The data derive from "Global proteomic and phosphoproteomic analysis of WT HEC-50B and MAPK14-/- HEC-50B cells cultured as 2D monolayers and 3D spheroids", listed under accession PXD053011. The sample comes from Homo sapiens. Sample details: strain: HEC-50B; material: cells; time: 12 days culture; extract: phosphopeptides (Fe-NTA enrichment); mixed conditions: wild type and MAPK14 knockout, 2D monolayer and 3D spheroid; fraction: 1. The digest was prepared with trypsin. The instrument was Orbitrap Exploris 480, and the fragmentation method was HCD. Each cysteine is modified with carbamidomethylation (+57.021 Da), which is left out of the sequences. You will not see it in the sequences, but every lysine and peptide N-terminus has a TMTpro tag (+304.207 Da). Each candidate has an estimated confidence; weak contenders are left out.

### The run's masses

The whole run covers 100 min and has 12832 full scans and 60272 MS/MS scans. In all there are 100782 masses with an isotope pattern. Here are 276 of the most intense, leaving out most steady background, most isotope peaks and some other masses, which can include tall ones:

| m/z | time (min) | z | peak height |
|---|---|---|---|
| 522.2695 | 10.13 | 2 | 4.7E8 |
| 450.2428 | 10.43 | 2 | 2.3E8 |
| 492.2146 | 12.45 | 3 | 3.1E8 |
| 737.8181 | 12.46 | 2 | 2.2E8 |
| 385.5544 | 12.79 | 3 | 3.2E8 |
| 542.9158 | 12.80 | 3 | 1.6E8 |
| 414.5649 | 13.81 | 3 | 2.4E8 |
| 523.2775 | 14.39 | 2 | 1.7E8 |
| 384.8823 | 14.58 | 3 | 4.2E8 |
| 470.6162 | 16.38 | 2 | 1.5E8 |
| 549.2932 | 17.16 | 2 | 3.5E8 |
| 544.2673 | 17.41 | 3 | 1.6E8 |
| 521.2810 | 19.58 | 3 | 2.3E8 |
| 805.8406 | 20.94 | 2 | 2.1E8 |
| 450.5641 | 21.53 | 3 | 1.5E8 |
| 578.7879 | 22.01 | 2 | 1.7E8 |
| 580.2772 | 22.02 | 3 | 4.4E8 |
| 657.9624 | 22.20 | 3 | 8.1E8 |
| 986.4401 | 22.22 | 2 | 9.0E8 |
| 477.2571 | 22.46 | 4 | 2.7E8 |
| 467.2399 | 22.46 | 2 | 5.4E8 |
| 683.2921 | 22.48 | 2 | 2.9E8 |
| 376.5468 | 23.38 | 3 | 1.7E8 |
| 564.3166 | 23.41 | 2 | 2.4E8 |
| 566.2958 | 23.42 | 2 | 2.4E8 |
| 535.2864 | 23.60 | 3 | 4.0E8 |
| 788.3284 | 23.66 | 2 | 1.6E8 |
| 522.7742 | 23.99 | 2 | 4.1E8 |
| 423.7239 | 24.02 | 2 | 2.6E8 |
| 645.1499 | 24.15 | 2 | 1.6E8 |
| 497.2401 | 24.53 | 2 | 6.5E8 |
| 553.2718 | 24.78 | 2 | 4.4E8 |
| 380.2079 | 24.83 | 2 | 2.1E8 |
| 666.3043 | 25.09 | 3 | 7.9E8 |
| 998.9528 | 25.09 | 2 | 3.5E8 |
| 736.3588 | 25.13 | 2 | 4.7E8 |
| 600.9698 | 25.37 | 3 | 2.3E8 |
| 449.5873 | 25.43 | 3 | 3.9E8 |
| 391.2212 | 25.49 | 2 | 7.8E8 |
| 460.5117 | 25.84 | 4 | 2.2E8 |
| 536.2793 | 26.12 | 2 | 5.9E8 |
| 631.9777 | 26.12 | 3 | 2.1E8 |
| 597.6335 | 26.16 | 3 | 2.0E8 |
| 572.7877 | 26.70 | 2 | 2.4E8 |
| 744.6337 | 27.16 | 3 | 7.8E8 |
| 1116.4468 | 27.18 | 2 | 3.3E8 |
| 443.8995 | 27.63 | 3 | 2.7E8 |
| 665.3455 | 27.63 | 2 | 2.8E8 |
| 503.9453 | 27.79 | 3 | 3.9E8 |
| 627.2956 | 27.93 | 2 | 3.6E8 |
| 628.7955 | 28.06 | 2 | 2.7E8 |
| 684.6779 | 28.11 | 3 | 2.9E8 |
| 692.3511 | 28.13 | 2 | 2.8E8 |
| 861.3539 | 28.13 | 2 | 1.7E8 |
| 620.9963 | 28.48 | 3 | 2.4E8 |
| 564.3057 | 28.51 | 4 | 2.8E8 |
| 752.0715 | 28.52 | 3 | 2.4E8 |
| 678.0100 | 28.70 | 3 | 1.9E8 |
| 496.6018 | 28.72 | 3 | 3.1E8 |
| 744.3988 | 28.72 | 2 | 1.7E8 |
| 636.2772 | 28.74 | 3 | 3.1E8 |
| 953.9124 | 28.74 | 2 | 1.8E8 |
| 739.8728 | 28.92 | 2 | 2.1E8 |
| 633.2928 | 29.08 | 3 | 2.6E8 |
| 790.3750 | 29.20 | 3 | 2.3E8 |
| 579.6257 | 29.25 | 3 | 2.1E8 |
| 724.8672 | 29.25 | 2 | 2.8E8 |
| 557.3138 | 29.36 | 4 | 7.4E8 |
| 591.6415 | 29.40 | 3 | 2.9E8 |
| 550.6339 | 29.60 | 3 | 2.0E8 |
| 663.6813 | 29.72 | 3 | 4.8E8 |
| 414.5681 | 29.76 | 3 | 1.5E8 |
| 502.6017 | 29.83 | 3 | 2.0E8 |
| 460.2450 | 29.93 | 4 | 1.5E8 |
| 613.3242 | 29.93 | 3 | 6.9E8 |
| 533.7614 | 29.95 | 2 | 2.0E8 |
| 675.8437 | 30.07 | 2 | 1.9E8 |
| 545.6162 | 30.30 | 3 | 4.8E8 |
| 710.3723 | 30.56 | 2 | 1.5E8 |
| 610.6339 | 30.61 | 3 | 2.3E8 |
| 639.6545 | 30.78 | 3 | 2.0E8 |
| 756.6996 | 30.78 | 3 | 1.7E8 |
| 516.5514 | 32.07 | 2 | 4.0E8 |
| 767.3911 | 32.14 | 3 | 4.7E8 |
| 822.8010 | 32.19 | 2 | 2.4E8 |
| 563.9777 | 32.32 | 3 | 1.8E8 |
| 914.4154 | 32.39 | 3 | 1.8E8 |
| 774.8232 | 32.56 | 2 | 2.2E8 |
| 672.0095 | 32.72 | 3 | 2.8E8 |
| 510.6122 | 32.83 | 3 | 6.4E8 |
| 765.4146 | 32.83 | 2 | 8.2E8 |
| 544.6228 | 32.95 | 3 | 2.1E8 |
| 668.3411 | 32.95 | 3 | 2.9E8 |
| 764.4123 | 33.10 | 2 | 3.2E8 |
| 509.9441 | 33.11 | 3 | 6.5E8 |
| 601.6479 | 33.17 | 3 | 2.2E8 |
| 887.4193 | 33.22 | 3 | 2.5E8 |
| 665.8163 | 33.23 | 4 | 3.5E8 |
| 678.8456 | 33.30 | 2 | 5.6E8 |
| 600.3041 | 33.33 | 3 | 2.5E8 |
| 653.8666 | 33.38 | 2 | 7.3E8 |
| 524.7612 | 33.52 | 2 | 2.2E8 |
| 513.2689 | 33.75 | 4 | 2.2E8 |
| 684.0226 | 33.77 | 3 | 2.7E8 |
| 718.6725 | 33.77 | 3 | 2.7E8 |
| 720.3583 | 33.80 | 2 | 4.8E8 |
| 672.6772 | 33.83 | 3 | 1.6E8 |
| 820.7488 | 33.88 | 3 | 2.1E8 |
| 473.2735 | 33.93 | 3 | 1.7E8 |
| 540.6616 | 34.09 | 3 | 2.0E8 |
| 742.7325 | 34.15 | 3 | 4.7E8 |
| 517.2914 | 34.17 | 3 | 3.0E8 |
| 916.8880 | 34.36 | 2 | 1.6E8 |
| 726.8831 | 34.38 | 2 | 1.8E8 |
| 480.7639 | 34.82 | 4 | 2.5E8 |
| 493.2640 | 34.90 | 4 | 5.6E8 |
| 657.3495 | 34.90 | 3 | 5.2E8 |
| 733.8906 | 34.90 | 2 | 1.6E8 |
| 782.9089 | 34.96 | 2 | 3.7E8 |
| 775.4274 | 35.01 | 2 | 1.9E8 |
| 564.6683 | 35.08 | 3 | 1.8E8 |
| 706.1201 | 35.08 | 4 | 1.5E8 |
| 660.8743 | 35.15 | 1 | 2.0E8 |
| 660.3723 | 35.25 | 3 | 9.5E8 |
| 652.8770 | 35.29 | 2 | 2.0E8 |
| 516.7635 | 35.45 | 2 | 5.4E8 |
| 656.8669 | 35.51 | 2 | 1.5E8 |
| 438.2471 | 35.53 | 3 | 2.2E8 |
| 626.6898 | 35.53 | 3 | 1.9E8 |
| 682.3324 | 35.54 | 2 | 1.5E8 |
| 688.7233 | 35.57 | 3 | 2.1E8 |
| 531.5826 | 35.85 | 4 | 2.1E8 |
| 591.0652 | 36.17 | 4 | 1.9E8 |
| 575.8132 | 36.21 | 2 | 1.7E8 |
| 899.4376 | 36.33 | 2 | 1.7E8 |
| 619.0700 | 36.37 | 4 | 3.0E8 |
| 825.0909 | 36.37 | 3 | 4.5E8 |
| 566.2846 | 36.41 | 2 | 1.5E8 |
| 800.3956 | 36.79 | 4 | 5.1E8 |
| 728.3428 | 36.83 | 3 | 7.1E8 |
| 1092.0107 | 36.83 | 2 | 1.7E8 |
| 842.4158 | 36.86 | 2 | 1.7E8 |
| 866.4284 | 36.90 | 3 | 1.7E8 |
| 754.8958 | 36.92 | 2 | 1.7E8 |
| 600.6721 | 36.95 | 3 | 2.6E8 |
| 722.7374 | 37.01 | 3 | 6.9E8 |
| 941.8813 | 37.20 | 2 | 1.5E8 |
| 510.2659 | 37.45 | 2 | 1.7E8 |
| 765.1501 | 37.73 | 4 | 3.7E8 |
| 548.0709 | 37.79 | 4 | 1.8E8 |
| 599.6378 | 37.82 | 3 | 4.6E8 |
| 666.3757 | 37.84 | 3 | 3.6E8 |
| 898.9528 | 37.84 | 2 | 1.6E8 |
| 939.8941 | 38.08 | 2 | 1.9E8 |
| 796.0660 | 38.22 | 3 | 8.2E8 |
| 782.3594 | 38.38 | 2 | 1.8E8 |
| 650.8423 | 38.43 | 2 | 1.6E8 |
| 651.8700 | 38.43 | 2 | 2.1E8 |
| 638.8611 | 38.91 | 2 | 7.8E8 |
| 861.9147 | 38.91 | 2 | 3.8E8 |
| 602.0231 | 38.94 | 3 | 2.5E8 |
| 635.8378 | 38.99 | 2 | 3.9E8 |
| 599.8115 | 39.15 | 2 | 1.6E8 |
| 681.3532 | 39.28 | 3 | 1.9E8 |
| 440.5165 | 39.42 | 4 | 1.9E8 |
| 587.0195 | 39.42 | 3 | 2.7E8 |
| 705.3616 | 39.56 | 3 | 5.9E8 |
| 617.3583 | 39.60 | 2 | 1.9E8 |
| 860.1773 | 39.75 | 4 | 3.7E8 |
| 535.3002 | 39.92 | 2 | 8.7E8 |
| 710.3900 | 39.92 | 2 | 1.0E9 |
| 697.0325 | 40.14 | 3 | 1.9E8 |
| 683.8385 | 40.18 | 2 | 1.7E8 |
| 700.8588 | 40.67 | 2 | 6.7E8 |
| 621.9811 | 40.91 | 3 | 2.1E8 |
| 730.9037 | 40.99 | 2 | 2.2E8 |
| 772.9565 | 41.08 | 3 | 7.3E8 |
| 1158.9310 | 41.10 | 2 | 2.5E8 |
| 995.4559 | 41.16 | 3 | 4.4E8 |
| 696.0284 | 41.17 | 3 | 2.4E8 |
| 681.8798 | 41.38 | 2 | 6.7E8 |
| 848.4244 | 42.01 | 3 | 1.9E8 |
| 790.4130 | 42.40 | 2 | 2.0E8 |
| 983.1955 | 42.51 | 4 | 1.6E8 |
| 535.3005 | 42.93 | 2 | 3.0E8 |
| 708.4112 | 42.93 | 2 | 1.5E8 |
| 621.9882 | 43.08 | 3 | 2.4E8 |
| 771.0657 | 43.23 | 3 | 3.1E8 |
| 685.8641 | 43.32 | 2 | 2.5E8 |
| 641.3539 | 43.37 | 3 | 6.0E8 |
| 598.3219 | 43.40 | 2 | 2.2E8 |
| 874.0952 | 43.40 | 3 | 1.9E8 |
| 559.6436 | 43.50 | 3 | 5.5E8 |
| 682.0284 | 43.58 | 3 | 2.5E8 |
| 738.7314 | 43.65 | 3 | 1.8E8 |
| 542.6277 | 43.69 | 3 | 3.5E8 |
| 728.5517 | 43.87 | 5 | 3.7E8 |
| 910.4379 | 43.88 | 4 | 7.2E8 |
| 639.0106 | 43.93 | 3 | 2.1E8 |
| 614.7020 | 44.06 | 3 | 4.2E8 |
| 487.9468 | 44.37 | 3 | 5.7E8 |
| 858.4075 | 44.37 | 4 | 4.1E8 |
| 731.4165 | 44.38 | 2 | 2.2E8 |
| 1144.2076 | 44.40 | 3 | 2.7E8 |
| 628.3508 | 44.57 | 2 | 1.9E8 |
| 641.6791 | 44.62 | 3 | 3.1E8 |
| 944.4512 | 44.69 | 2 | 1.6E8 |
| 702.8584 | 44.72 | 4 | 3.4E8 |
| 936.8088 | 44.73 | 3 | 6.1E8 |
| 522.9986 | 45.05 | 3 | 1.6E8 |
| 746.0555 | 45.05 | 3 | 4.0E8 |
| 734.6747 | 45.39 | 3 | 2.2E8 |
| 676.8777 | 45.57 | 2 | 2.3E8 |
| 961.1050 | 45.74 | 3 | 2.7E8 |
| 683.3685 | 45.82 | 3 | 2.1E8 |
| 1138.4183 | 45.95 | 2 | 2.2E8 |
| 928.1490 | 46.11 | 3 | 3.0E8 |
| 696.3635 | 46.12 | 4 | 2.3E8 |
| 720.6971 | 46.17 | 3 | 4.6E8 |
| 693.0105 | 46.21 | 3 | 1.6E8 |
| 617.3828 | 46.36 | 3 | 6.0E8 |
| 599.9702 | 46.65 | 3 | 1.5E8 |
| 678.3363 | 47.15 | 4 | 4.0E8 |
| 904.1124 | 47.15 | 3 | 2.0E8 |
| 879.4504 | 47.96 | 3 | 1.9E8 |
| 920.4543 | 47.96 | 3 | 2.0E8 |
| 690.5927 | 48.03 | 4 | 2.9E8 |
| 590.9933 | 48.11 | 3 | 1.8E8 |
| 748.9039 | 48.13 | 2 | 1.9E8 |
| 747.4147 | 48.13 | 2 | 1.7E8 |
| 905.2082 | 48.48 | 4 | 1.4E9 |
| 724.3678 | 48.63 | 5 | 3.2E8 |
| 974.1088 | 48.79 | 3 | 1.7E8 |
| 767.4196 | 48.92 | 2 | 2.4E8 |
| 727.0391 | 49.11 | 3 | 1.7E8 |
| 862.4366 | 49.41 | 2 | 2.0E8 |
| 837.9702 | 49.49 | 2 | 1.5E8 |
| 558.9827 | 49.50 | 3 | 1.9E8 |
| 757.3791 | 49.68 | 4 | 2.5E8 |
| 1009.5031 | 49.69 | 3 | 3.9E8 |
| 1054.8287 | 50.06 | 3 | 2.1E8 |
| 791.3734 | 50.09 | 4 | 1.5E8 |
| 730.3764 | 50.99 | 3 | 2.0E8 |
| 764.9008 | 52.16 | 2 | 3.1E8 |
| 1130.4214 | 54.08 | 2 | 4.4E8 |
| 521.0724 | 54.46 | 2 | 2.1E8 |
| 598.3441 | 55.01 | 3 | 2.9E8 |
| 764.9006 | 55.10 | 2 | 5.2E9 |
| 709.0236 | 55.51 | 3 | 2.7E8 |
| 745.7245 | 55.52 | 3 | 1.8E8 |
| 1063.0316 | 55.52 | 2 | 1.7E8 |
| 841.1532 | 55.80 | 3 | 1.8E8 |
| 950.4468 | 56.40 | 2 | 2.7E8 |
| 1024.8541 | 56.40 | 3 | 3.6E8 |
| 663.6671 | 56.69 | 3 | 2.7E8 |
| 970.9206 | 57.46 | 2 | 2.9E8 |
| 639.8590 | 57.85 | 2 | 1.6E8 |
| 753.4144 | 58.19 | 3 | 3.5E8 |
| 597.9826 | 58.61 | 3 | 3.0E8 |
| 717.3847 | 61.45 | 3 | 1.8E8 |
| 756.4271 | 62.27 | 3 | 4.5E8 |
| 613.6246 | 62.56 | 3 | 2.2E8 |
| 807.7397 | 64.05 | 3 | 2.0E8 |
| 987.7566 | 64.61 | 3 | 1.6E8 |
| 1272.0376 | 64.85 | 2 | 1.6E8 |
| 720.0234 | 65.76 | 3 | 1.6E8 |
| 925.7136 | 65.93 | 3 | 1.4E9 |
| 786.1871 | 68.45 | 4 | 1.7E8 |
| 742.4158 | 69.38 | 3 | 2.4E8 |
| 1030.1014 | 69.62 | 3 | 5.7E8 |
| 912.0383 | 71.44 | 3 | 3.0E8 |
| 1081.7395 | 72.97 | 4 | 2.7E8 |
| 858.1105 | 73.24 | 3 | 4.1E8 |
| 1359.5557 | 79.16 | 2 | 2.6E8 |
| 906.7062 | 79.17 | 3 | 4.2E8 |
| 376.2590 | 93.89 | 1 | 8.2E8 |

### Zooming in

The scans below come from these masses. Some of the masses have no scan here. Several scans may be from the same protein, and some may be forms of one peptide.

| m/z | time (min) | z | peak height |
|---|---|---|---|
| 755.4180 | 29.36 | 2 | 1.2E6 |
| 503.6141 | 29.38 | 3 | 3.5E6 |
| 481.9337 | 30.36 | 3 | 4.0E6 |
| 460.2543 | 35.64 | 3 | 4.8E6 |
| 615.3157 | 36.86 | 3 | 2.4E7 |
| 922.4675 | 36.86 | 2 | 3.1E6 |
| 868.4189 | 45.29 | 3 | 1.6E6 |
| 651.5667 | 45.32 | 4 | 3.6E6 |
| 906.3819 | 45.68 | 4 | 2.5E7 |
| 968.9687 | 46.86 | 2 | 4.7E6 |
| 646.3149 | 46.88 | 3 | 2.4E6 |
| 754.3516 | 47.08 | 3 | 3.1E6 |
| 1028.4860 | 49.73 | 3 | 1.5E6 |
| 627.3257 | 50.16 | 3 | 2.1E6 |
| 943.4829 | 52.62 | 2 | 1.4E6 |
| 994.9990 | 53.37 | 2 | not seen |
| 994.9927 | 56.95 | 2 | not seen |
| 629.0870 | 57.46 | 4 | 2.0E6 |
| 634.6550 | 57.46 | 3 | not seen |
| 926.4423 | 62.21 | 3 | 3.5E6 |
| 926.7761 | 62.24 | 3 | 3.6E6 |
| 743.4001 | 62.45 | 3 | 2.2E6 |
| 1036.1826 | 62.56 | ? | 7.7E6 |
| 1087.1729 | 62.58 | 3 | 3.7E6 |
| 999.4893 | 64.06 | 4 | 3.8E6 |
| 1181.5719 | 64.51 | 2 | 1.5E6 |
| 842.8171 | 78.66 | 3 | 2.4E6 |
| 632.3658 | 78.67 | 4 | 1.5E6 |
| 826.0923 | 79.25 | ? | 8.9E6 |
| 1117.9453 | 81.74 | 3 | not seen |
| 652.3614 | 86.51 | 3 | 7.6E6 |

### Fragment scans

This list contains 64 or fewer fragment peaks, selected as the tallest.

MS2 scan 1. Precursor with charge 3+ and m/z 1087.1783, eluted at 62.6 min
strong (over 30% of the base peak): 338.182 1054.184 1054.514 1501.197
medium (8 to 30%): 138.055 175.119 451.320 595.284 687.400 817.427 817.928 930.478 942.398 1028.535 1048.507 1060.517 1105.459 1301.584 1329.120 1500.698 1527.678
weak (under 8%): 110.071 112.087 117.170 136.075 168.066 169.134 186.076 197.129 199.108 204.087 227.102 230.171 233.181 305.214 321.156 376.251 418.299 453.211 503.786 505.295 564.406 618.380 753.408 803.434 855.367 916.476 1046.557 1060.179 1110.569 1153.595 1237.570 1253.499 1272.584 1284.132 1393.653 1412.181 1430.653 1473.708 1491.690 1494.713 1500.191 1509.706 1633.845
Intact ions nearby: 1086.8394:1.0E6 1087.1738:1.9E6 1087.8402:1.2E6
Best match: AELS[+79.9663]YRGPVSGTEPEPVYSMEAADYR with an M+1 precursor
Estimated confidence: 0.98
Source protein: Src substrate cortactin (CTTN, Q14247)
Annotation: y1 at 175.119, y2 at 338.182, y3 at 453.211, y5 at 595.284, y7 at 855.367, y8 at 942.398, y9 at 1105.459, y11 at 1301.584, y13 at 1527.678, y22^2 at 1237.570, b1 at 376.251, b2 at 505.295, b3 at 618.380, y2-17 at 321.156, b4-98 at 687.400, b6-98^2 at 503.786, b13-98 at 1633.845, b13-98^2 at 817.427, b15-98^2 at 930.478, b17-98^2 at 1028.535, b19-98^2 at 1153.595, b24-98^2 at 1412.181, p-98^3 at 1054.184, internal PV-28 at 169.134, internal PV at 197.129, internal EP-28 at 199.108, internal EP at 227.102, R-17 immonium at 112.087, Y immonium at 136.075, cleaved tag at 305.214, b13-98^2 iso1 at 817.928, p-98^3 iso1 at 1054.514

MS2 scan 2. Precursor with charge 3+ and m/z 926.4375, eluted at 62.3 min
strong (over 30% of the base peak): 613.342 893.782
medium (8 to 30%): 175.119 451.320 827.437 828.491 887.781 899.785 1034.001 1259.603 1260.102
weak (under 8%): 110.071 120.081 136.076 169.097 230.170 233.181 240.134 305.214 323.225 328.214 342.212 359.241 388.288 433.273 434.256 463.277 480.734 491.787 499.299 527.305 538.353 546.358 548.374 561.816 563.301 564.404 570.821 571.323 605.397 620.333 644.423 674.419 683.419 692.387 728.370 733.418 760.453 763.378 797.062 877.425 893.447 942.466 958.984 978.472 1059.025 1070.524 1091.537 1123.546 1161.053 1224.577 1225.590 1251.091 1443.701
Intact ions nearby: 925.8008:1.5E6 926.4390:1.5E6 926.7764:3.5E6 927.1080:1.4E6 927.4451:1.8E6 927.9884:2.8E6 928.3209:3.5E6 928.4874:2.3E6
Best match: EEAENTLQSFRQDVDNAS[+79.9663]LAR
Estimated confidence: 0.99
Source protein: Vimentin (VIM, P08670)
Annotation: y1 at 175.119, y3 at 359.241, b1 at 434.256, b2 at 563.301, b4 at 763.378, b5 at 877.425, b6 at 978.472, b15^2 at 1034.001, y3-17 at 342.212, y5-98 at 499.299, y6-98 at 613.342, y7-98 at 728.370, y8-98 at 827.437, y9-98 at 942.466, y10-98 at 1070.524, y17-98^2 at 958.984, y19-98^2 at 1059.025, y20-98^2 at 1123.546, b18-98^2 at 1161.053, p-98^3 at 893.782, F immonium at 120.081, cleaved tag at 305.214

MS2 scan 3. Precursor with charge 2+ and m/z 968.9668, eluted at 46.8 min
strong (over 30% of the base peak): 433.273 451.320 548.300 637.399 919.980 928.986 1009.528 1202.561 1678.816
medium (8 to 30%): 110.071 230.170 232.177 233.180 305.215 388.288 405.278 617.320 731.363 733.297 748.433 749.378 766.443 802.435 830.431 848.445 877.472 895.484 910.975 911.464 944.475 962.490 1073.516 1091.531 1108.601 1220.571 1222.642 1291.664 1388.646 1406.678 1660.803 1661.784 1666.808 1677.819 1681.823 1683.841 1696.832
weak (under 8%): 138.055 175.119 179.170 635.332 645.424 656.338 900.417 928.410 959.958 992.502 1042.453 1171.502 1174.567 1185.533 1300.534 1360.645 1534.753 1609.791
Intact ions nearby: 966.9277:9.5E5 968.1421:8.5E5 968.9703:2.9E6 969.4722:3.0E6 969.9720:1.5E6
Best match: QDS[+79.9663]NVNEEWK
Estimated confidence: 0.99
Source protein: Phosphoinositide 3-kinase regulatory subunit 4 (PIK3R4, Q99570)
Annotation: y1 at 451.320, y2 at 637.399, y3 at 766.443, y4 at 895.484, y5 at 1009.528, y6 at 1108.601, y7 at 1222.642, b1 at 433.273, b2 at 548.300, b5 at 928.410, b6 at 1042.453, b7 at 1171.502, b8 at 1300.534, y3-18 at 748.433, y4-18 at 877.472, y5-17 at 992.502, y8-98 at 1291.664, y9-98 at 1406.678, b3-98 at 617.320, b4-98 at 731.363, b5-98 at 830.431, b6-98 at 944.475, b7-98 at 1073.516, b8-98 at 1202.561, b9-98 at 1388.646, a1 at 405.278, a5 at 900.417, p-98^2 at 919.980, p-18^2 at 959.958, cleaved tag at 305.215

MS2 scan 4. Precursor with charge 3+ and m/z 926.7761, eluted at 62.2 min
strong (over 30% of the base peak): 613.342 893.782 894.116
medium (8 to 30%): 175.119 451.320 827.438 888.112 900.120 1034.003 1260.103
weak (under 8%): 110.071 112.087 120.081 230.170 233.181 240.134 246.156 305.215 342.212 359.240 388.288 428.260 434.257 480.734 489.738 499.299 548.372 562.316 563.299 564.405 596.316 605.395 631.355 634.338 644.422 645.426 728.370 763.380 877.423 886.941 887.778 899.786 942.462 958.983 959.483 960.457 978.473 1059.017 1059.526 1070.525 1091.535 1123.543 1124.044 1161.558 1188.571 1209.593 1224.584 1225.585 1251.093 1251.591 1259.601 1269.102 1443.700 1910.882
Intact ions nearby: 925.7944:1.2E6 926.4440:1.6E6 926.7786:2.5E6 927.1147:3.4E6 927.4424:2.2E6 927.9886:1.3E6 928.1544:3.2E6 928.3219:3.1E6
Best match: EEAENTLQSFRQDVDNAS[+79.9663]LAR with an M+1 precursor
Estimated confidence: 0.99
Source protein: Vimentin (VIM, P08670)
Annotation: y1 at 175.119, y2 at 246.156, y3 at 359.240, b1 at 434.257, b2 at 563.299, b3 at 634.338, b4 at 763.380, b5 at 877.423, b6 at 978.473, b15^2 at 1034.003, y3-17 at 342.212, y4-98 at 428.260, y5-98 at 499.299, y6-98 at 613.342, y7-98 at 728.370, y8-98 at 827.438, y9-98 at 942.462, y10-98 at 1070.525, y17-98^2 at 958.983, y19-98^2 at 1059.017, y20-98^2 at 1123.543, b6-18 at 960.457, p-98^3 at 893.782, R-17 immonium at 112.087, F immonium at 120.081, cleaved tag at 305.215, p-98^3 iso1 at 894.116, y17-98^2 iso1 at 959.483, y19-98^2 iso1 at 1059.526, y20-98^2 iso1 at 1124.044

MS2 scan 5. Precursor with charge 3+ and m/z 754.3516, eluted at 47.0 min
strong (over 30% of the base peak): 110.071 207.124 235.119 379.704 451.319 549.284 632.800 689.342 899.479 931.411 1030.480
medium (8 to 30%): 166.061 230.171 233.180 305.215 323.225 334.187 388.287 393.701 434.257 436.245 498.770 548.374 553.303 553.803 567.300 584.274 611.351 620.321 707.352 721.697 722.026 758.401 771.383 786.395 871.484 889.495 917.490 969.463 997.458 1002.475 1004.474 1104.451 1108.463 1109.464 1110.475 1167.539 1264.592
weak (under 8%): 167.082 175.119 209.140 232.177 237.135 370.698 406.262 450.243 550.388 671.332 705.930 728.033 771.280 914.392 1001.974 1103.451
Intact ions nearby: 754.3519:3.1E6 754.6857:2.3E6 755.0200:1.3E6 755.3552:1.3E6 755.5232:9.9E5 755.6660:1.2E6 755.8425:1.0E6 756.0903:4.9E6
Best match: EDAS[+79.9663]PLPHVCCCK
Estimated confidence: 0.99
Source protein: tRNA-splicing endonuclease subunit Sen2 (TSEN2, Q8NCE0)
Annotation: y1 at 451.319, y2 at 611.351, y3 at 771.383, y4 at 931.411, y5 at 1030.480, y6 at 1167.539, y6^2 at 584.274, y7 at 1264.592, y7^2 at 632.800, y8^2 at 689.342, y12^2 at 914.392, b1 at 434.257, b2 at 549.284, b3 at 620.321, b6 at 997.458, b5-98 at 786.395, b6-98 at 899.479, b8-98^2 at 567.300, a1 at 406.262, a6 at 969.463, p-98^3 at 721.697, internal PH-28 at 207.124, internal HV-28 at 209.140, internal PH at 235.119, internal HV at 237.135, internal PHV at 334.187, H immonium at 110.071, cleaved tag at 305.215, p-98^3 iso1 at 722.026

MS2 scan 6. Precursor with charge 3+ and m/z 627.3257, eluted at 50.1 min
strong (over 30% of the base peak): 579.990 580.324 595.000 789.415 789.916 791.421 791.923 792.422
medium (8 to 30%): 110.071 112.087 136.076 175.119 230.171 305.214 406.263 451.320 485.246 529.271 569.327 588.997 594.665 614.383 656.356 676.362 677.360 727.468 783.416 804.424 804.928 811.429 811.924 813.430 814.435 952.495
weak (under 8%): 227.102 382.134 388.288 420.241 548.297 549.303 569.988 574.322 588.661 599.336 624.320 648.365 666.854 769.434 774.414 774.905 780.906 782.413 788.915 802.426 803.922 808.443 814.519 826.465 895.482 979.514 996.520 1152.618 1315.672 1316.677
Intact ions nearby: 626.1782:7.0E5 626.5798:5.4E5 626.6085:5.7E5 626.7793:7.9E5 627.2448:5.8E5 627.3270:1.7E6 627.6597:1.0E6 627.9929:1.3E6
Best match: TYSLGSALRPSTS[+79.9663]R
Estimated confidence: 0.35
Alternatives: TYSLGSALRPS[+79.9663]TSR (confidence 0.35); TYSLGSALRPST[+79.9663]SR (confidence 0.15)
Source protein: Vimentin (VIM, P08670)
Annotation (top candidate): y1 at 175.119, b1 at 406.263, b2 at 569.327, b3 at 656.356, b4 at 769.434, b5 at 826.465, y5-98 at 529.271, b5-18 at 808.443, b6-18 at 895.482, p-98^3 at 594.665, R-17 immonium at 112.087, Y immonium at 136.076, cleaved tag at 305.214

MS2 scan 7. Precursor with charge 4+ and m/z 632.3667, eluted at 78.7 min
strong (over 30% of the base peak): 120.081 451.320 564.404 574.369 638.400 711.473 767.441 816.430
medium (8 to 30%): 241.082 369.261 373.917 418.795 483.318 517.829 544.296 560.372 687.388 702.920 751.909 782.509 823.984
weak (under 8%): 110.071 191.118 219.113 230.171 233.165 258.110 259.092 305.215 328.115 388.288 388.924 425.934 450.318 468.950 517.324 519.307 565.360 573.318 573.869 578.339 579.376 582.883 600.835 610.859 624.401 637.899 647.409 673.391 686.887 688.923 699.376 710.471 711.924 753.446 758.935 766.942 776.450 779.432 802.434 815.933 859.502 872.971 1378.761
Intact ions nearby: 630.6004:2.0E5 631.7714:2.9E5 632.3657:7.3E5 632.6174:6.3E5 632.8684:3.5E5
Best match: KVES[+79.9663]LQEEIAFLK
Estimated confidence: 0.99
Source protein: Vimentin (VIM, P08670)
Annotation: y1 at 451.320, y2 at 564.404, y3 at 711.473, y4 at 782.509, b1^2 at 369.261, b2^2 at 418.795, b3^2 at 483.318, b6^2 at 687.388, b7^2 at 751.909, b8^2 at 816.430, b9^2 at 872.971, b4-98^2 at 517.829, b5-98^2 at 574.369, b6-98^2 at 638.400, b7-98^2 at 702.920, b8-98^2 at 767.441, b9-98^2 at 823.984, b10-98^2 at 859.502, internal AF-28 at 191.118, internal AF at 219.113, internal EE-18 at 241.082, internal QE at 258.110, internal EE at 259.092, F immonium at 120.081, cleaved tag at 305.215

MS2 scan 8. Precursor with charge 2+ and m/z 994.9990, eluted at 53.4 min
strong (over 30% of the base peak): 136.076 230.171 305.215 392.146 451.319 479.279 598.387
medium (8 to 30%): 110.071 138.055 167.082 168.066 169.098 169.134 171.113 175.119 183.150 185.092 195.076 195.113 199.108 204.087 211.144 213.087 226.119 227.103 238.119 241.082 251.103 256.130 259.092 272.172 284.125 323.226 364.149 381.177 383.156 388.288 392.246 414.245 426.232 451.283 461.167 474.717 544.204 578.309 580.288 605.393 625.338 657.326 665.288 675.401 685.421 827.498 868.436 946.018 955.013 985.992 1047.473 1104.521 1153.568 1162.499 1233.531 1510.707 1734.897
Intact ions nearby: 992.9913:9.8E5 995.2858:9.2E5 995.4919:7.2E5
Best match: SSPVY[+79.9663]EDAASFK
Estimated confidence: 0.99
Source protein: Src substrate cortactin (CTTN, Q14247)
Annotation: y1 at 451.319, y2 at 598.387, y3 at 685.421, y5 at 827.498, y10 at 1510.707, b1 at 392.246, b2 at 479.279, b4 at 675.401, b6 at 1047.473, b7 at 1162.499, b8 at 1233.531, a2 at 451.283, p-98^2 at 946.018, p-18^2 at 985.992, Y immonium at 136.076, cleaved tag at 305.215

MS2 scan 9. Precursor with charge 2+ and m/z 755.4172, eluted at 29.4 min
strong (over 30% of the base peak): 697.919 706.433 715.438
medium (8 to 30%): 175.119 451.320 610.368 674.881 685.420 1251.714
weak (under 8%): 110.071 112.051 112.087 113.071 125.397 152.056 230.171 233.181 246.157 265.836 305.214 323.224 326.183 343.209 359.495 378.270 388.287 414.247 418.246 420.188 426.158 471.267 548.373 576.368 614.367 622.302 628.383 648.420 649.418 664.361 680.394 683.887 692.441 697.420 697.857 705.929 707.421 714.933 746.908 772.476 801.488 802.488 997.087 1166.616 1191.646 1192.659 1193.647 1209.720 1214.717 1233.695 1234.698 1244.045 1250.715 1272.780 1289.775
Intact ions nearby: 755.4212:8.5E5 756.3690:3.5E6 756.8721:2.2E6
Best match: TVARS[+79.9663]PVAPAR with an M+1 precursor
Estimated confidence: 0.85
Source protein: Transcription factor MafG (MAFG, O15525)
Annotation: y1 at 175.119, y2 at 246.157, y3 at 343.209, y4 at 414.247, y6 at 610.368, b3 at 576.368, y3-17 at 326.183, y8-98^2 at 418.246, b4-17 at 715.438, b5-98 at 801.488, a1 at 378.270, a3 at 548.373, p-98^2 at 705.929, R-17 immonium at 112.087, cleaved tag at 305.214, p-98^2 iso1 at 706.433, b5-98 iso1 at 802.488

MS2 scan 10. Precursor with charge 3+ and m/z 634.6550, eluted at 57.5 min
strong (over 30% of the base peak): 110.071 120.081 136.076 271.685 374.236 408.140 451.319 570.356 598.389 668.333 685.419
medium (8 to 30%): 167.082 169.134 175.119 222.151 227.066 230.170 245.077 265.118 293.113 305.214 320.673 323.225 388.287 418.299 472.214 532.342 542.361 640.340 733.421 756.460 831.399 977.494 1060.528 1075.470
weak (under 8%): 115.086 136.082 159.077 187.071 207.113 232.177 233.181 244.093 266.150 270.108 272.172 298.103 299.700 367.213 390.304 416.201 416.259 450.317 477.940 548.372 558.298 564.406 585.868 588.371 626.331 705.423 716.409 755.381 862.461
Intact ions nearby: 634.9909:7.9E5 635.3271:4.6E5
Relative to scan 8, the neutral mass is about 87.04 Da lighter. Recurring here: that scan's y1, y2 and y3. Moved by the same mass: scan 8's b7 to 1075.470 (b6 here).
Best match: S[+79.9663]PVYEDAASFK
Estimated confidence: 0.99
Source protein: Src substrate cortactin (CTTN, Q14247)
Annotation: y1 at 451.319, y2 at 598.389, y2^2 at 299.700, y3 at 685.419, y4 at 756.460, b1 at 472.214, b3 at 668.333, b4 at 831.399, b6 at 1075.470, b3-98 at 570.356, b4-98 at 733.421, b5-98 at 862.461, b6-98 at 977.494, a3 at 640.340, internal AS at 159.077, internal DA at 187.071, internal ED-18 at 227.066, internal ED at 245.077, internal YE-28 at 265.118, internal YE at 293.113, internal YED at 408.140, F immonium at 120.081, Y immonium at 136.076, cleaved tag at 305.214

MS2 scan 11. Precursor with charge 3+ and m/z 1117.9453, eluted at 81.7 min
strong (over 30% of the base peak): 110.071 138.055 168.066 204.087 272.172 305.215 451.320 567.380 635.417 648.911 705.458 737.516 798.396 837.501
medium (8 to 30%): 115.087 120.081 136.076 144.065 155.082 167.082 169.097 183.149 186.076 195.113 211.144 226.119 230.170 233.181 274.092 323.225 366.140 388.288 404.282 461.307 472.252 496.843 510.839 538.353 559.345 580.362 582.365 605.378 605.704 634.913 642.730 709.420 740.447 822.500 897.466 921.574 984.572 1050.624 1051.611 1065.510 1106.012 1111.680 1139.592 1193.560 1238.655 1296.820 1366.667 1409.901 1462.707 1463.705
Best match: KPSVLYLPLTS[+79.9663]PTAQMEAYVAEPR with an M+2 precursor
Estimated confidence: 0.75
Alternatives: KPSVLYLPLT[+79.9663]SPTAQMEAYVAEPR with an M+2 precursor (confidence 0.10)
Source protein: NHS-like protein 2 (NHSL2, Q5HYW2)
Annotation (top candidate): y2 at 272.172, y4 at 472.252, y9 at 1065.510, y10 at 1193.560, y13 at 1462.707, b1 at 737.516, b3^2 at 461.307, b4^2 at 510.839, b5^2 at 567.380, b6 at 1296.820, b6^2 at 648.911, b7 at 1409.901, b7^2 at 705.458, Y immonium at 136.076, cleaved tag at 305.215, y13 iso1 at 1463.705

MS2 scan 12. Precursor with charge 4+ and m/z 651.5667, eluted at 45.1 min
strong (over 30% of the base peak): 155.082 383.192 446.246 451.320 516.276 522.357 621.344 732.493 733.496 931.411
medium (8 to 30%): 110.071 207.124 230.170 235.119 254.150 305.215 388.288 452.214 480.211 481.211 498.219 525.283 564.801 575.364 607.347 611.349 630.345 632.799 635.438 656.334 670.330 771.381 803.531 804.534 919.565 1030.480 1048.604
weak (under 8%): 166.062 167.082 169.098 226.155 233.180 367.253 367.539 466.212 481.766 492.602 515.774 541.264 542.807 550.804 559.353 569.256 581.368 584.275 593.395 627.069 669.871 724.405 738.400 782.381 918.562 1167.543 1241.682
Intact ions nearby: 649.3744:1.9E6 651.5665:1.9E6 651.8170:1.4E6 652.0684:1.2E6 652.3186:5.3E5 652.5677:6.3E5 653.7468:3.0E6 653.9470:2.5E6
Compared with scan 5, the neutral mass is about 342.20 Da heavier. Shared peaks include that scan's y1, y2, y3, y4, y5, y6, y6^2 and y7^2.
Best match: SVREDAS[+79.9663]PLPHVCCCK
Estimated confidence: 0.99
Source protein: tRNA-splicing endonuclease subunit Sen2 (TSEN2, Q8NCE0)
Annotation: y1 at 451.320, y2 at 611.349, y3 at 771.381, y4 at 931.411, y4^2 at 466.212, y5 at 1030.480, y6 at 1167.543, y6^2 at 584.275, y7^2 at 632.799, b5^2 at 446.246, b6^2 at 481.766, b9^2 at 670.330, b7-98^2 at 516.276, b8-98^2 at 564.801, b9-98 at 1241.682, b9-98^2 at 621.344, b10-98^2 at 669.871, b11-98^2 at 738.400, p-98^4 at 627.069, H immonium at 110.071, cleaved tag at 305.215

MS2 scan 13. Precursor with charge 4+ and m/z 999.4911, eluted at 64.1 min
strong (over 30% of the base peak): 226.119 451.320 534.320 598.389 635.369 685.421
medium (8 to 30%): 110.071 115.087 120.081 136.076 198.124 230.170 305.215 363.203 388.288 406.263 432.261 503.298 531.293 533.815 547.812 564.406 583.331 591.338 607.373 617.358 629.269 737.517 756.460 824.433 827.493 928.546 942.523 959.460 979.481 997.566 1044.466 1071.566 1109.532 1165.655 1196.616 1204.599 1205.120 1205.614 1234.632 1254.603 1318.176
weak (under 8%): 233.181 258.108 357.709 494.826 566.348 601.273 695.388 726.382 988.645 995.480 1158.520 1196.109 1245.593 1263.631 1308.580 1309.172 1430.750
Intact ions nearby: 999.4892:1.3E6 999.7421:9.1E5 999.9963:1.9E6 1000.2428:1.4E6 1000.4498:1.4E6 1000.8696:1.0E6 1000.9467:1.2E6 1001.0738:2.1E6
Relative to scan 8, this peptide measures about 2005.95 Da heavier. Recurring here: scan 8's y1, y2, y3 and y5.
Best match: TQTPPVS[+79.9663]PAPQPTEERLPSS[+79.9663]PVYEDAASFK
Estimated confidence: 0.70
Alternatives: TQTPPVS[+79.9663]PAPQPTEERLPS[+79.9663]SPVYEDAASFK (confidence 0.15); TQTPPVS[+79.9663]PAPQPT[+79.9663]EERLPSSPVYEDAASFK (confidence 0.10)
Source protein: Src substrate cortactin (CTTN, Q14247)
Annotation (top candidate): y1 at 451.320, y2 at 598.389, y3 at 685.421, y4 at 756.460, y5 at 827.493, y6 at 942.523, y7 at 1071.566, y8 at 1234.632, y10 at 1430.750, b1 at 406.263, b2 at 534.320, b3 at 635.369, b6 at 928.546, b9 at 1263.631, y19-98^2 at 1205.120, y19-17^2 at 1245.593, b3-18 at 617.358, b7-98 at 997.566, b9-98 at 1165.655, a3 at 607.373, internal PQ-28 at 198.124, internal PQ at 226.119, internal DAA at 258.108, internal PPVS[+79.9663]PA at 629.269, internal PTEERL at 726.382, F immonium at 120.081, Y immonium at 136.076, cleaved tag at 305.215, y19-98^2 iso1 at 1205.614

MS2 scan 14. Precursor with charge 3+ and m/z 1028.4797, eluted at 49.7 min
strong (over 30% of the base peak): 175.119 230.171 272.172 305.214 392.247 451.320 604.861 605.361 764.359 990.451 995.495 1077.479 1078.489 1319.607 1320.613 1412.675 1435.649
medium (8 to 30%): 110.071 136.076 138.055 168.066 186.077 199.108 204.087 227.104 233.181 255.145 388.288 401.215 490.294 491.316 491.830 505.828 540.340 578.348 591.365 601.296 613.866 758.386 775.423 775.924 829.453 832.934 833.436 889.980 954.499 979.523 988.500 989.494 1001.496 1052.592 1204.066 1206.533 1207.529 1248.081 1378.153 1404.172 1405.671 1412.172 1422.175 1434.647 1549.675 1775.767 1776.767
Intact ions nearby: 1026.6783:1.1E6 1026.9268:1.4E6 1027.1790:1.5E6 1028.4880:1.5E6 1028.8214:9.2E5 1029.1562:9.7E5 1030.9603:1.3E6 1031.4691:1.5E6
Best match: SVSKS[+79.9663]EPEDDIESPEYAEEPR with an M+2 precursor
Estimated confidence: 0.90
Source protein: NHS-like protein 2 (NHSL2, Q5HYW2)
Annotation: y1 at 175.119, y2 at 272.172, y3 at 401.215, y5 at 601.296, y6 at 764.359, y8 at 990.451, y9 at 1077.479, y10 at 1206.533, y11 at 1319.607, y12 at 1434.647, y13 at 1549.675, y15 at 1775.767, b1 at 392.247, b2 at 491.316, b3 at 578.348, b4^2 at 505.828, y2-17 at 255.145, b5-98^2 at 540.340, b6-98^2 at 604.861, b8-17^2 at 758.386, b9-98^2 at 775.423, b10-98^2 at 832.934, internal EP-28 at 199.108, internal EP at 227.104, Y immonium at 136.076, cleaved tag at 305.214, b6-98^2 iso1 at 605.361, b9-98^2 iso1 at 775.924, b10-98^2 iso1 at 833.436, y9 iso1 at 1078.489, y10 iso1 at 1207.529, y11 iso1 at 1320.613, y12 iso1 at 1435.649, y15 iso1 at 1776.767

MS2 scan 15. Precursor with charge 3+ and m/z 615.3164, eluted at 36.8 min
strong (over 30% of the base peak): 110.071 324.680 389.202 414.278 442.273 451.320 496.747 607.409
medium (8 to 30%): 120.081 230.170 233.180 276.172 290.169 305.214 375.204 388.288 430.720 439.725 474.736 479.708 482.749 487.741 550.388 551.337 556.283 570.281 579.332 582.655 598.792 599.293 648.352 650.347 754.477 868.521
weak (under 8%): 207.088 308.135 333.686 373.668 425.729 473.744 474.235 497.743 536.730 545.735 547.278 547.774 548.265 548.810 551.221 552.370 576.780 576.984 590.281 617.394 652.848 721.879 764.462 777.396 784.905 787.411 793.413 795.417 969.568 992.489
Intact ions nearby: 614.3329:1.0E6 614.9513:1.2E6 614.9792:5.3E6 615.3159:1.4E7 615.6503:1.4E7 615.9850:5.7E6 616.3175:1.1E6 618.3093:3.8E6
Best match: HHS[+79.9663]ETNFGVK
Estimated confidence: 0.99
Source protein: NHS-like protein 2 (NHSL2, Q5HYW2)
Annotation: y1 at 451.320, y2 at 550.388, y3 at 607.409, y4 at 754.477, y5 at 868.521, y6 at 969.568, b1 at 442.273, b2 at 579.332, b2^2 at 290.169, b3^2 at 373.668, b6^2 at 545.735, y9-98^2 at 652.848, b3-98 at 648.352, b3-98^2 at 324.680, b4-98 at 777.396, b4-98^2 at 389.202, b5-98^2 at 439.725, b5-18^2 at 479.708, b6-98 at 992.489, b6-98^2 at 496.747, b6-18^2 at 536.730, b7-98^2 at 570.281, b8-98^2 at 598.792, a1 at 414.278, a2 at 551.337, p-98^3 at 582.655, H immonium at 110.071, F immonium at 120.081, cleaved tag at 305.214, b8-98^2 iso1 at 599.293

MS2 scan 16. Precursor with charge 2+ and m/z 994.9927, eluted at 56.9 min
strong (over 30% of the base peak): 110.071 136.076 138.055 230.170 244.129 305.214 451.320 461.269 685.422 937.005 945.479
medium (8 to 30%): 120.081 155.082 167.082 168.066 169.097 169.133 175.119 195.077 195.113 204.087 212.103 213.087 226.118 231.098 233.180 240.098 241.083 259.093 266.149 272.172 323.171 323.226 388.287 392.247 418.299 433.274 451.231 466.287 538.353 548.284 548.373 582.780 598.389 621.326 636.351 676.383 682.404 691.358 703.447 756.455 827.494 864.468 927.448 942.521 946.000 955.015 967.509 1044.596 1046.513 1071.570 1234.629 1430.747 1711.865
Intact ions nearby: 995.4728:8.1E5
The same precursor as scan 8, but 4 min later. A modification may sit on another residue here, which would move the fragments between the two sites. Recurring here: that scan's b1, y1, y2, y3 and y5.
Best match: SS[+79.9663]PVYEDAASFK
Estimated confidence: 0.98
Source protein: Src substrate cortactin (CTTN, Q14247)
Annotation: y1 at 451.320, y2 at 598.389, y3 at 685.422, y4 at 756.455, y5 at 827.494, y6 at 942.521, y7 at 1071.570, y8 at 1234.629, y10 at 1430.747, b1 at 392.247, b2-98 at 461.269, p-98^2 at 946.000, F immonium at 120.081, Y immonium at 136.076, cleaved tag at 305.214

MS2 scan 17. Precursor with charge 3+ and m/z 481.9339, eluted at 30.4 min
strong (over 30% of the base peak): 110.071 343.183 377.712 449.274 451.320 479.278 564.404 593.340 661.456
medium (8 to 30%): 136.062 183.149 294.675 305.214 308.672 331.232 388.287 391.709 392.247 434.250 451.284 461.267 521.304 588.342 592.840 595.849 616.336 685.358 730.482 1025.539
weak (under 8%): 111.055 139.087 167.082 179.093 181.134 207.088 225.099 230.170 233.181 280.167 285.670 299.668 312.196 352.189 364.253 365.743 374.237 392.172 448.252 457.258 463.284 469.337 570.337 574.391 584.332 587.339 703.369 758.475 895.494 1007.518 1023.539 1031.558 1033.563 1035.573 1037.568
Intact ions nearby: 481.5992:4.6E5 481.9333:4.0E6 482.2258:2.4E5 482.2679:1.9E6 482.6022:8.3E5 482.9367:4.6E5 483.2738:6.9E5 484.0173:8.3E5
Best match: SSHS[+79.9663]PIK
Estimated confidence: 0.99
Source protein: NHS-like protein 2 (NHSL2, Q5HYW2)
Annotation: y1 at 451.320, y2 at 564.404, y3 at 661.456, y3^2 at 331.232, b1 at 392.247, b2 at 479.278, b3 at 616.336, b3^2 at 308.672, b4^2 at 392.172, y4-98 at 730.482, y4-98^2 at 365.743, b2-18 at 461.267, b3-18^2 at 299.668, b4-98 at 685.358, b4-98^2 at 343.183, b5-98^2 at 391.709, b6-98 at 895.494, b6-98^2 at 448.252, a1 at 364.253, a2 at 451.284, a3 at 588.342, p-98^3 at 449.274, internal SH-18 at 207.088, internal SH at 225.099, H immonium at 110.071, cleaved tag at 305.214

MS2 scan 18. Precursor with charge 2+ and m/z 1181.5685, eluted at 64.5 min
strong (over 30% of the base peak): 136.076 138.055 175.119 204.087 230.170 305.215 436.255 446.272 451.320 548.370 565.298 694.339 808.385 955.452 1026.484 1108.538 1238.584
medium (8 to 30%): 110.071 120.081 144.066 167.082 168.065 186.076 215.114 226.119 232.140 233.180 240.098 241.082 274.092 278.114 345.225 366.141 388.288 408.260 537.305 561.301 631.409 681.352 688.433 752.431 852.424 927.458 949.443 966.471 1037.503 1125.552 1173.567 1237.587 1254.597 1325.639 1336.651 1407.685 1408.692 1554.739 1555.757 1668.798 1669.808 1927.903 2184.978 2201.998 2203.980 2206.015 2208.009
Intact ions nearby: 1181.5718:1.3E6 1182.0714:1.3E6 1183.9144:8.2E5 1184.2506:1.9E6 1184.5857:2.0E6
Best match: MEENFAVEAANYQDTIGR
Estimated confidence: 0.99
Source protein: Vimentin (VIM, P08670)
Annotation: y1 at 175.119, y2 at 232.140, y3 at 345.225, y4 at 446.272, y5 at 561.301, y7 at 852.424, y8 at 966.471, y9 at 1037.503, y10 at 1108.538, y11 at 1237.587, y12 at 1336.651, y13 at 1407.685, y15 at 1668.798, b1 at 436.255, b2 at 565.298, b3 at 694.339, b4 at 808.385, b5 at 955.452, b6 at 1026.484, b7 at 1125.552, b8 at 1254.597, b9 at 1325.639, y2-17 at 215.114, y8-17 at 949.443, a1 at 408.260, a2 at 537.305, a5 at 927.458, internal NY at 278.114, F immonium at 120.081, Y immonium at 136.076, cleaved tag at 305.215, y11 iso1 at 1238.584, y13 iso1 at 1408.692, y15 iso1 at 1669.808

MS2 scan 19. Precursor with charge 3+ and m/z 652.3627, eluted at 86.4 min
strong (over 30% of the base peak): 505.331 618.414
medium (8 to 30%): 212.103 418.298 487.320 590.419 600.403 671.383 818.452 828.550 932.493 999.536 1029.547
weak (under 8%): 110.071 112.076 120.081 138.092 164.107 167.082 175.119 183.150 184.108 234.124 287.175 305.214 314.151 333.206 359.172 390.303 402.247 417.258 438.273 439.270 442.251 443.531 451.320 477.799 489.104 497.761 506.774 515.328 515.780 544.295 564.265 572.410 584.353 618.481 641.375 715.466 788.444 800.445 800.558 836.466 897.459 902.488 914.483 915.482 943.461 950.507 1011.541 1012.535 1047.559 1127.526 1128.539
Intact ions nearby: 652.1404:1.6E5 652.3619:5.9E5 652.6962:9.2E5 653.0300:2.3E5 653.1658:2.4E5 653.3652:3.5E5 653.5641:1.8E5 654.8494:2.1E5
Best match: ISLPLPNFSS[+79.9663]LNLR
Estimated confidence: 0.90
Alternatives: ISLPLPNFS[+79.9663]SLNLR (confidence 0.10)
Source protein: Vimentin (VIM, P08670)
Annotation (top candidate): y1 at 175.119, y3 at 402.247, y4 at 515.328, y9 at 1127.526, y9^2 at 564.265, b1 at 418.298, b2 at 505.331, b3 at 618.414, b4 at 715.466, b5 at 828.550, y5-98 at 584.353, y6-98 at 671.383, y7-98 at 818.452, y8-98 at 932.493, y9-98 at 1029.547, b2-18 at 487.320, b3-18 at 600.403, a1 at 390.303, a3 at 590.419, a5 at 800.558, internal PN-28 at 184.108, internal PN at 212.103, internal PNF at 359.172, F immonium at 120.081, cleaved tag at 305.214, y9 iso1 at 1128.539

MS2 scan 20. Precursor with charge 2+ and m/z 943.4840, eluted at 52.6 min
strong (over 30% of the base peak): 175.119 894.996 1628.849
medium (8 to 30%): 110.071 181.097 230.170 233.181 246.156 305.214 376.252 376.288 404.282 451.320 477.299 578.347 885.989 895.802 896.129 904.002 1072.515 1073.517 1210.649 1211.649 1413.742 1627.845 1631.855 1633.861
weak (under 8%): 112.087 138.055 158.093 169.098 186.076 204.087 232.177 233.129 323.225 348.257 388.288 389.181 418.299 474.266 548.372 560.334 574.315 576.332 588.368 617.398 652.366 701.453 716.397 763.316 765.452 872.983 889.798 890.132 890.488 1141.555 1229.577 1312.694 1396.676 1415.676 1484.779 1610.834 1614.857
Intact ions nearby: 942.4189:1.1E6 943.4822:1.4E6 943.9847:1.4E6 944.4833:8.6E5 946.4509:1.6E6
Best match: ATTPSQLS[+79.9663]IEVEAR
Estimated confidence: 0.90
Alternatives: ATTPS[+79.9663]QLSIEVEAR (confidence 0.10)
Source protein: NHS-like protein 2 (NHSL2, Q5HYW2)
Annotation (top candidate): y1 at 175.119, y2 at 246.156, y4 at 474.266, y6 at 716.397, b1 at 376.252, b2 at 477.299, b3 at 578.347, b6 at 890.488, y1-17 at 158.093, y11-98 at 1210.649, b3-18 at 560.334, a1 at 348.257, R-17 immonium at 112.087, cleaved tag at 305.214

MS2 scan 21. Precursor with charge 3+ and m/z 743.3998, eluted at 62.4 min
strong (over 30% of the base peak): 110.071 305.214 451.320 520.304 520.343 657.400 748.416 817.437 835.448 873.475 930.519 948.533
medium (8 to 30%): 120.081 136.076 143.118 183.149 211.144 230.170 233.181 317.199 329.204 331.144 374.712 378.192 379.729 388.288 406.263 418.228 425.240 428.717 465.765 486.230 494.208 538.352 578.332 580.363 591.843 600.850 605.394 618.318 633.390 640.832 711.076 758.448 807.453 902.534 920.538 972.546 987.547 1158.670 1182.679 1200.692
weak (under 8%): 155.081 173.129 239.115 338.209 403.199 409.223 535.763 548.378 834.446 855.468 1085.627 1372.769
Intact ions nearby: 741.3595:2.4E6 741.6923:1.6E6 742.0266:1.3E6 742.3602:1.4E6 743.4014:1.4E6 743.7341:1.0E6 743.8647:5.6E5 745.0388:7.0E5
Best match: TNLDSLPLVDTHS[+79.9663]K
Estimated confidence: 0.99
Source protein: Vimentin (VIM, P08670)
Annotation: y1 at 451.320, y2 at 618.318, y3^2 at 378.192, y4^2 at 428.717, y5^2 at 486.230, y6^2 at 535.763, y8^2 at 640.832, b1 at 406.263, b2 at 520.304, b3 at 633.390, b4 at 748.416, b5 at 835.448, b6 at 948.533, b8 at 1158.670, b10 at 1372.769, y2-98 at 520.343, y3-98 at 657.400, y3-98^2 at 329.204, y4-98 at 758.448, y4-98^2 at 379.729, y5-98 at 873.475, y6-98 at 972.546, y7-98 at 1085.627, y8-98 at 1182.679, y8-98^2 at 591.843, b5-18 at 817.437, b6-18 at 930.519, a3 at 605.394, a5 at 807.453, a6 at 920.538, internal LP-28 at 183.149, internal LP at 211.144, internal TH at 239.115, internal PLVD at 425.240, H immonium at 110.071, cleaved tag at 305.214

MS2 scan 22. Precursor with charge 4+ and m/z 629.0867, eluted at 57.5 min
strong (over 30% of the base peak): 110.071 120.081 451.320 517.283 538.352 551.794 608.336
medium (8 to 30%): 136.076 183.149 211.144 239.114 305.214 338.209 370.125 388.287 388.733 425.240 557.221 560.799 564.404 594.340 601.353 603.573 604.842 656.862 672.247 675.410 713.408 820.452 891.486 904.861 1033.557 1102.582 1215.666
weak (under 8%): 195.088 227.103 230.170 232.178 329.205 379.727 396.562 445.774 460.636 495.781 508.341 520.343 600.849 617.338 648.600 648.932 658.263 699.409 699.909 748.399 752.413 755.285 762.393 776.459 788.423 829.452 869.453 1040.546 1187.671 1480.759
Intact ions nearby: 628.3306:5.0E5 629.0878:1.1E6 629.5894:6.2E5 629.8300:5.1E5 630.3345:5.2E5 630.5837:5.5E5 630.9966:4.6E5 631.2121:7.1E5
Best match: RETNLDS[+79.9663]LPLVDTHSK
Estimated confidence: 0.99
Source protein: Vimentin (VIM, P08670)
Annotation: y1 at 451.320, y2 at 538.352, y3 at 675.410, y3^2 at 338.209, y4 at 776.459, y4^2 at 388.733, y5 at 891.486, y6^2 at 495.781, y8^2 at 600.849, y10 at 1480.759, b6 at 1033.557, b6^2 at 517.283, b10^2 at 762.393, y2-18 at 520.343, y3-18^2 at 329.205, y4-18^2 at 379.727, b4-17 at 788.423, b7-98 at 1102.582, b7-98^2 at 551.794, b8-98 at 1215.666, b8-98^2 at 608.336, b9-98^2 at 656.862, b10-98^2 at 713.408, b12-98^2 at 820.452, internal LP-28 at 183.149, internal LP at 211.144, internal TH at 239.114, internal PLVD at 425.240, H immonium at 110.071, cleaved tag at 305.214, y8^2 iso1 at 601.353

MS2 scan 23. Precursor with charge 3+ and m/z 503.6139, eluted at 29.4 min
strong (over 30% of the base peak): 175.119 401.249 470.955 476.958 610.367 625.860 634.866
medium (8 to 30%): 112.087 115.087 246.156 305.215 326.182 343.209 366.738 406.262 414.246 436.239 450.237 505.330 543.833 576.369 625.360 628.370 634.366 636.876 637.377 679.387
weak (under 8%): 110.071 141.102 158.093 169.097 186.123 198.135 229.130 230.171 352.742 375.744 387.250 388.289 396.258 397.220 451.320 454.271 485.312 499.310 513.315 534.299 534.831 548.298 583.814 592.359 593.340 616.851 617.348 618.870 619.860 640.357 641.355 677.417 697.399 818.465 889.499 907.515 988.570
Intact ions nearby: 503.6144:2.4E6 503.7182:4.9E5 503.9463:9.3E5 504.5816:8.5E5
Best match: TVARS[+79.9663]PVAPAR
Estimated confidence: 0.99
Source protein: Transcription factor MafG (MAFG, O15525)
Annotation: y1 at 175.119, y2 at 246.156, y3 at 343.209, y4 at 414.246, y5 at 513.315, y6 at 610.367, b1 at 406.262, b2 at 505.330, b3 at 576.369, b4^2 at 366.738, b5^2 at 450.237, b7^2 at 548.298, b8^2 at 583.814, y1-17 at 158.093, y2-17 at 229.130, y3-17 at 326.182, y4-17 at 397.220, y6-17 at 593.340, y7-98 at 679.387, b5-98^2 at 401.249, b7-98^2 at 499.310, b8-98^2 at 534.831, b10-98^2 at 618.870, p-98^3 at 470.955, internal AP-28 at 141.102, internal AP at 169.097, R-17 immonium at 112.087, cleaved tag at 305.215

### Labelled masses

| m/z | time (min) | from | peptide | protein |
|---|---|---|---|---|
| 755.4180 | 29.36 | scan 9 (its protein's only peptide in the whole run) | TVARS[+79.9663]PVAPAR with an M+1 precursor | MAFG (rests on one peptide) |
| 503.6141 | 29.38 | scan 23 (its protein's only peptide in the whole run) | TVARS[+79.9663]PVAPAR | MAFG (rests on one peptide) |
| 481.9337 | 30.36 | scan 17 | SSHS[+79.9663]PIK | NHSL2 |
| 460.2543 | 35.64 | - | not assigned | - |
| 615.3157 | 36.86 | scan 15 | HHS[+79.9663]ETNFGVK | NHSL2 |
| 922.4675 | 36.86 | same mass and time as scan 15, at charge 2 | HHS[+79.9663]ETNFGVK | NHSL2 |
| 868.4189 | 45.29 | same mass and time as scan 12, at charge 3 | SVREDAS[+79.9663]PLPHVCCCK | TSEN2 |
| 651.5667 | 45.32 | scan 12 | SVREDAS[+79.9663]PLPHVCCCK | TSEN2 |
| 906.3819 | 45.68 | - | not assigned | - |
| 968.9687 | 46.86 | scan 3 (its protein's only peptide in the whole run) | QDS[+79.9663]NVNEEWK | PIK3R4 (rests on one peptide) |
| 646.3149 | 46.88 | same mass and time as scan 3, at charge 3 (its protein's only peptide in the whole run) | QDS[+79.9663]NVNEEWK | PIK3R4 (rests on one peptide) |
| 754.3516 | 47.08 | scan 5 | EDAS[+79.9663]PLPHVCCCK | TSEN2 |
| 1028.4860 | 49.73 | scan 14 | SVSKS[+79.9663]EPEDDIESPEYAEEPR with an M+2 precursor | NHSL2 |
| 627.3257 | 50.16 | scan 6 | TYSLGSALRPSTS[+79.9663]R (site uncertain) | VIM |
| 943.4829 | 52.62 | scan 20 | ATTPSQLS[+79.9663]IEVEAR (site uncertain) | NHSL2 |
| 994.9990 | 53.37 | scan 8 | SSPVY[+79.9663]EDAASFK | CTTN |
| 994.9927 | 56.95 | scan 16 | SS[+79.9663]PVYEDAASFK | CTTN |
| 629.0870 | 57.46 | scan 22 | RETNLDS[+79.9663]LPLVDTHSK | VIM |
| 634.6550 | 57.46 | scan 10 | S[+79.9663]PVYEDAASFK | CTTN |
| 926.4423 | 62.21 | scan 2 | EEAENTLQSFRQDVDNAS[+79.9663]LAR | VIM |
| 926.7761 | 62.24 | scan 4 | EEAENTLQSFRQDVDNAS[+79.9663]LAR with an M+1 precursor | VIM |
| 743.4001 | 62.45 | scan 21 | TNLDSLPLVDTHS[+79.9663]K | VIM |
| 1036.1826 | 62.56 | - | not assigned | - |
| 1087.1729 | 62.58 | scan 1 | AELS[+79.9663]YRGPVSGTEPEPVYSMEAADYR with an M+1 precursor | CTTN |
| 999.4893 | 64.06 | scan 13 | TQTPPVS[+79.9663]PAPQPTEERLPSS[+79.9663]PVYEDAASFK (site uncertain) | CTTN |
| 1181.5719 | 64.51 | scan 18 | MEENFAVEAANYQDTIGR | VIM |
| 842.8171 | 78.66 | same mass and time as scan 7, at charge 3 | KVES[+79.9663]LQEEIAFLK | VIM |
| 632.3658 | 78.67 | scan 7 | KVES[+79.9663]LQEEIAFLK | VIM |
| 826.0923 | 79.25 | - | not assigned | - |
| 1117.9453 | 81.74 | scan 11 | KPSVLYLPLTS[+79.9663]PTAQMEAYVAEPR with an M+2 precursor (site uncertain) | NHSL2 |
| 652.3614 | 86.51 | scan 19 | ISLPLPNFSS[+79.9663]LNLR (site uncertain) | VIM |

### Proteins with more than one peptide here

- Scans 1, 8, 10, 13 and 16: 4 peptides of Src substrate cortactin (CTTN, Q14247). These scans cover residues 399-454 of its 550 residues.
- Scans 2, 4, 6, 7, 18, 19, 21 and 22: 7 peptides of Vimentin (VIM, P08670). These scans cover residues 37-50, 197-217, 223-235, 347-364 and 411-439 of its 466 residues.
- Scans 5 and 12: 2 peptides of tRNA-splicing endonuclease subunit Sen2 (TSEN2, Q8NCE0). These scans cover residues 209-224 of its 465 residues.
- Scans 11, 14, 15, 17 and 20: 5 peptides of NHS-like protein 2 (NHSL2, Q5HYW2). These scans cover residues 684-697, 799-808, 835-855, 1007-1030 and 1140-1146 of its 1225 residues.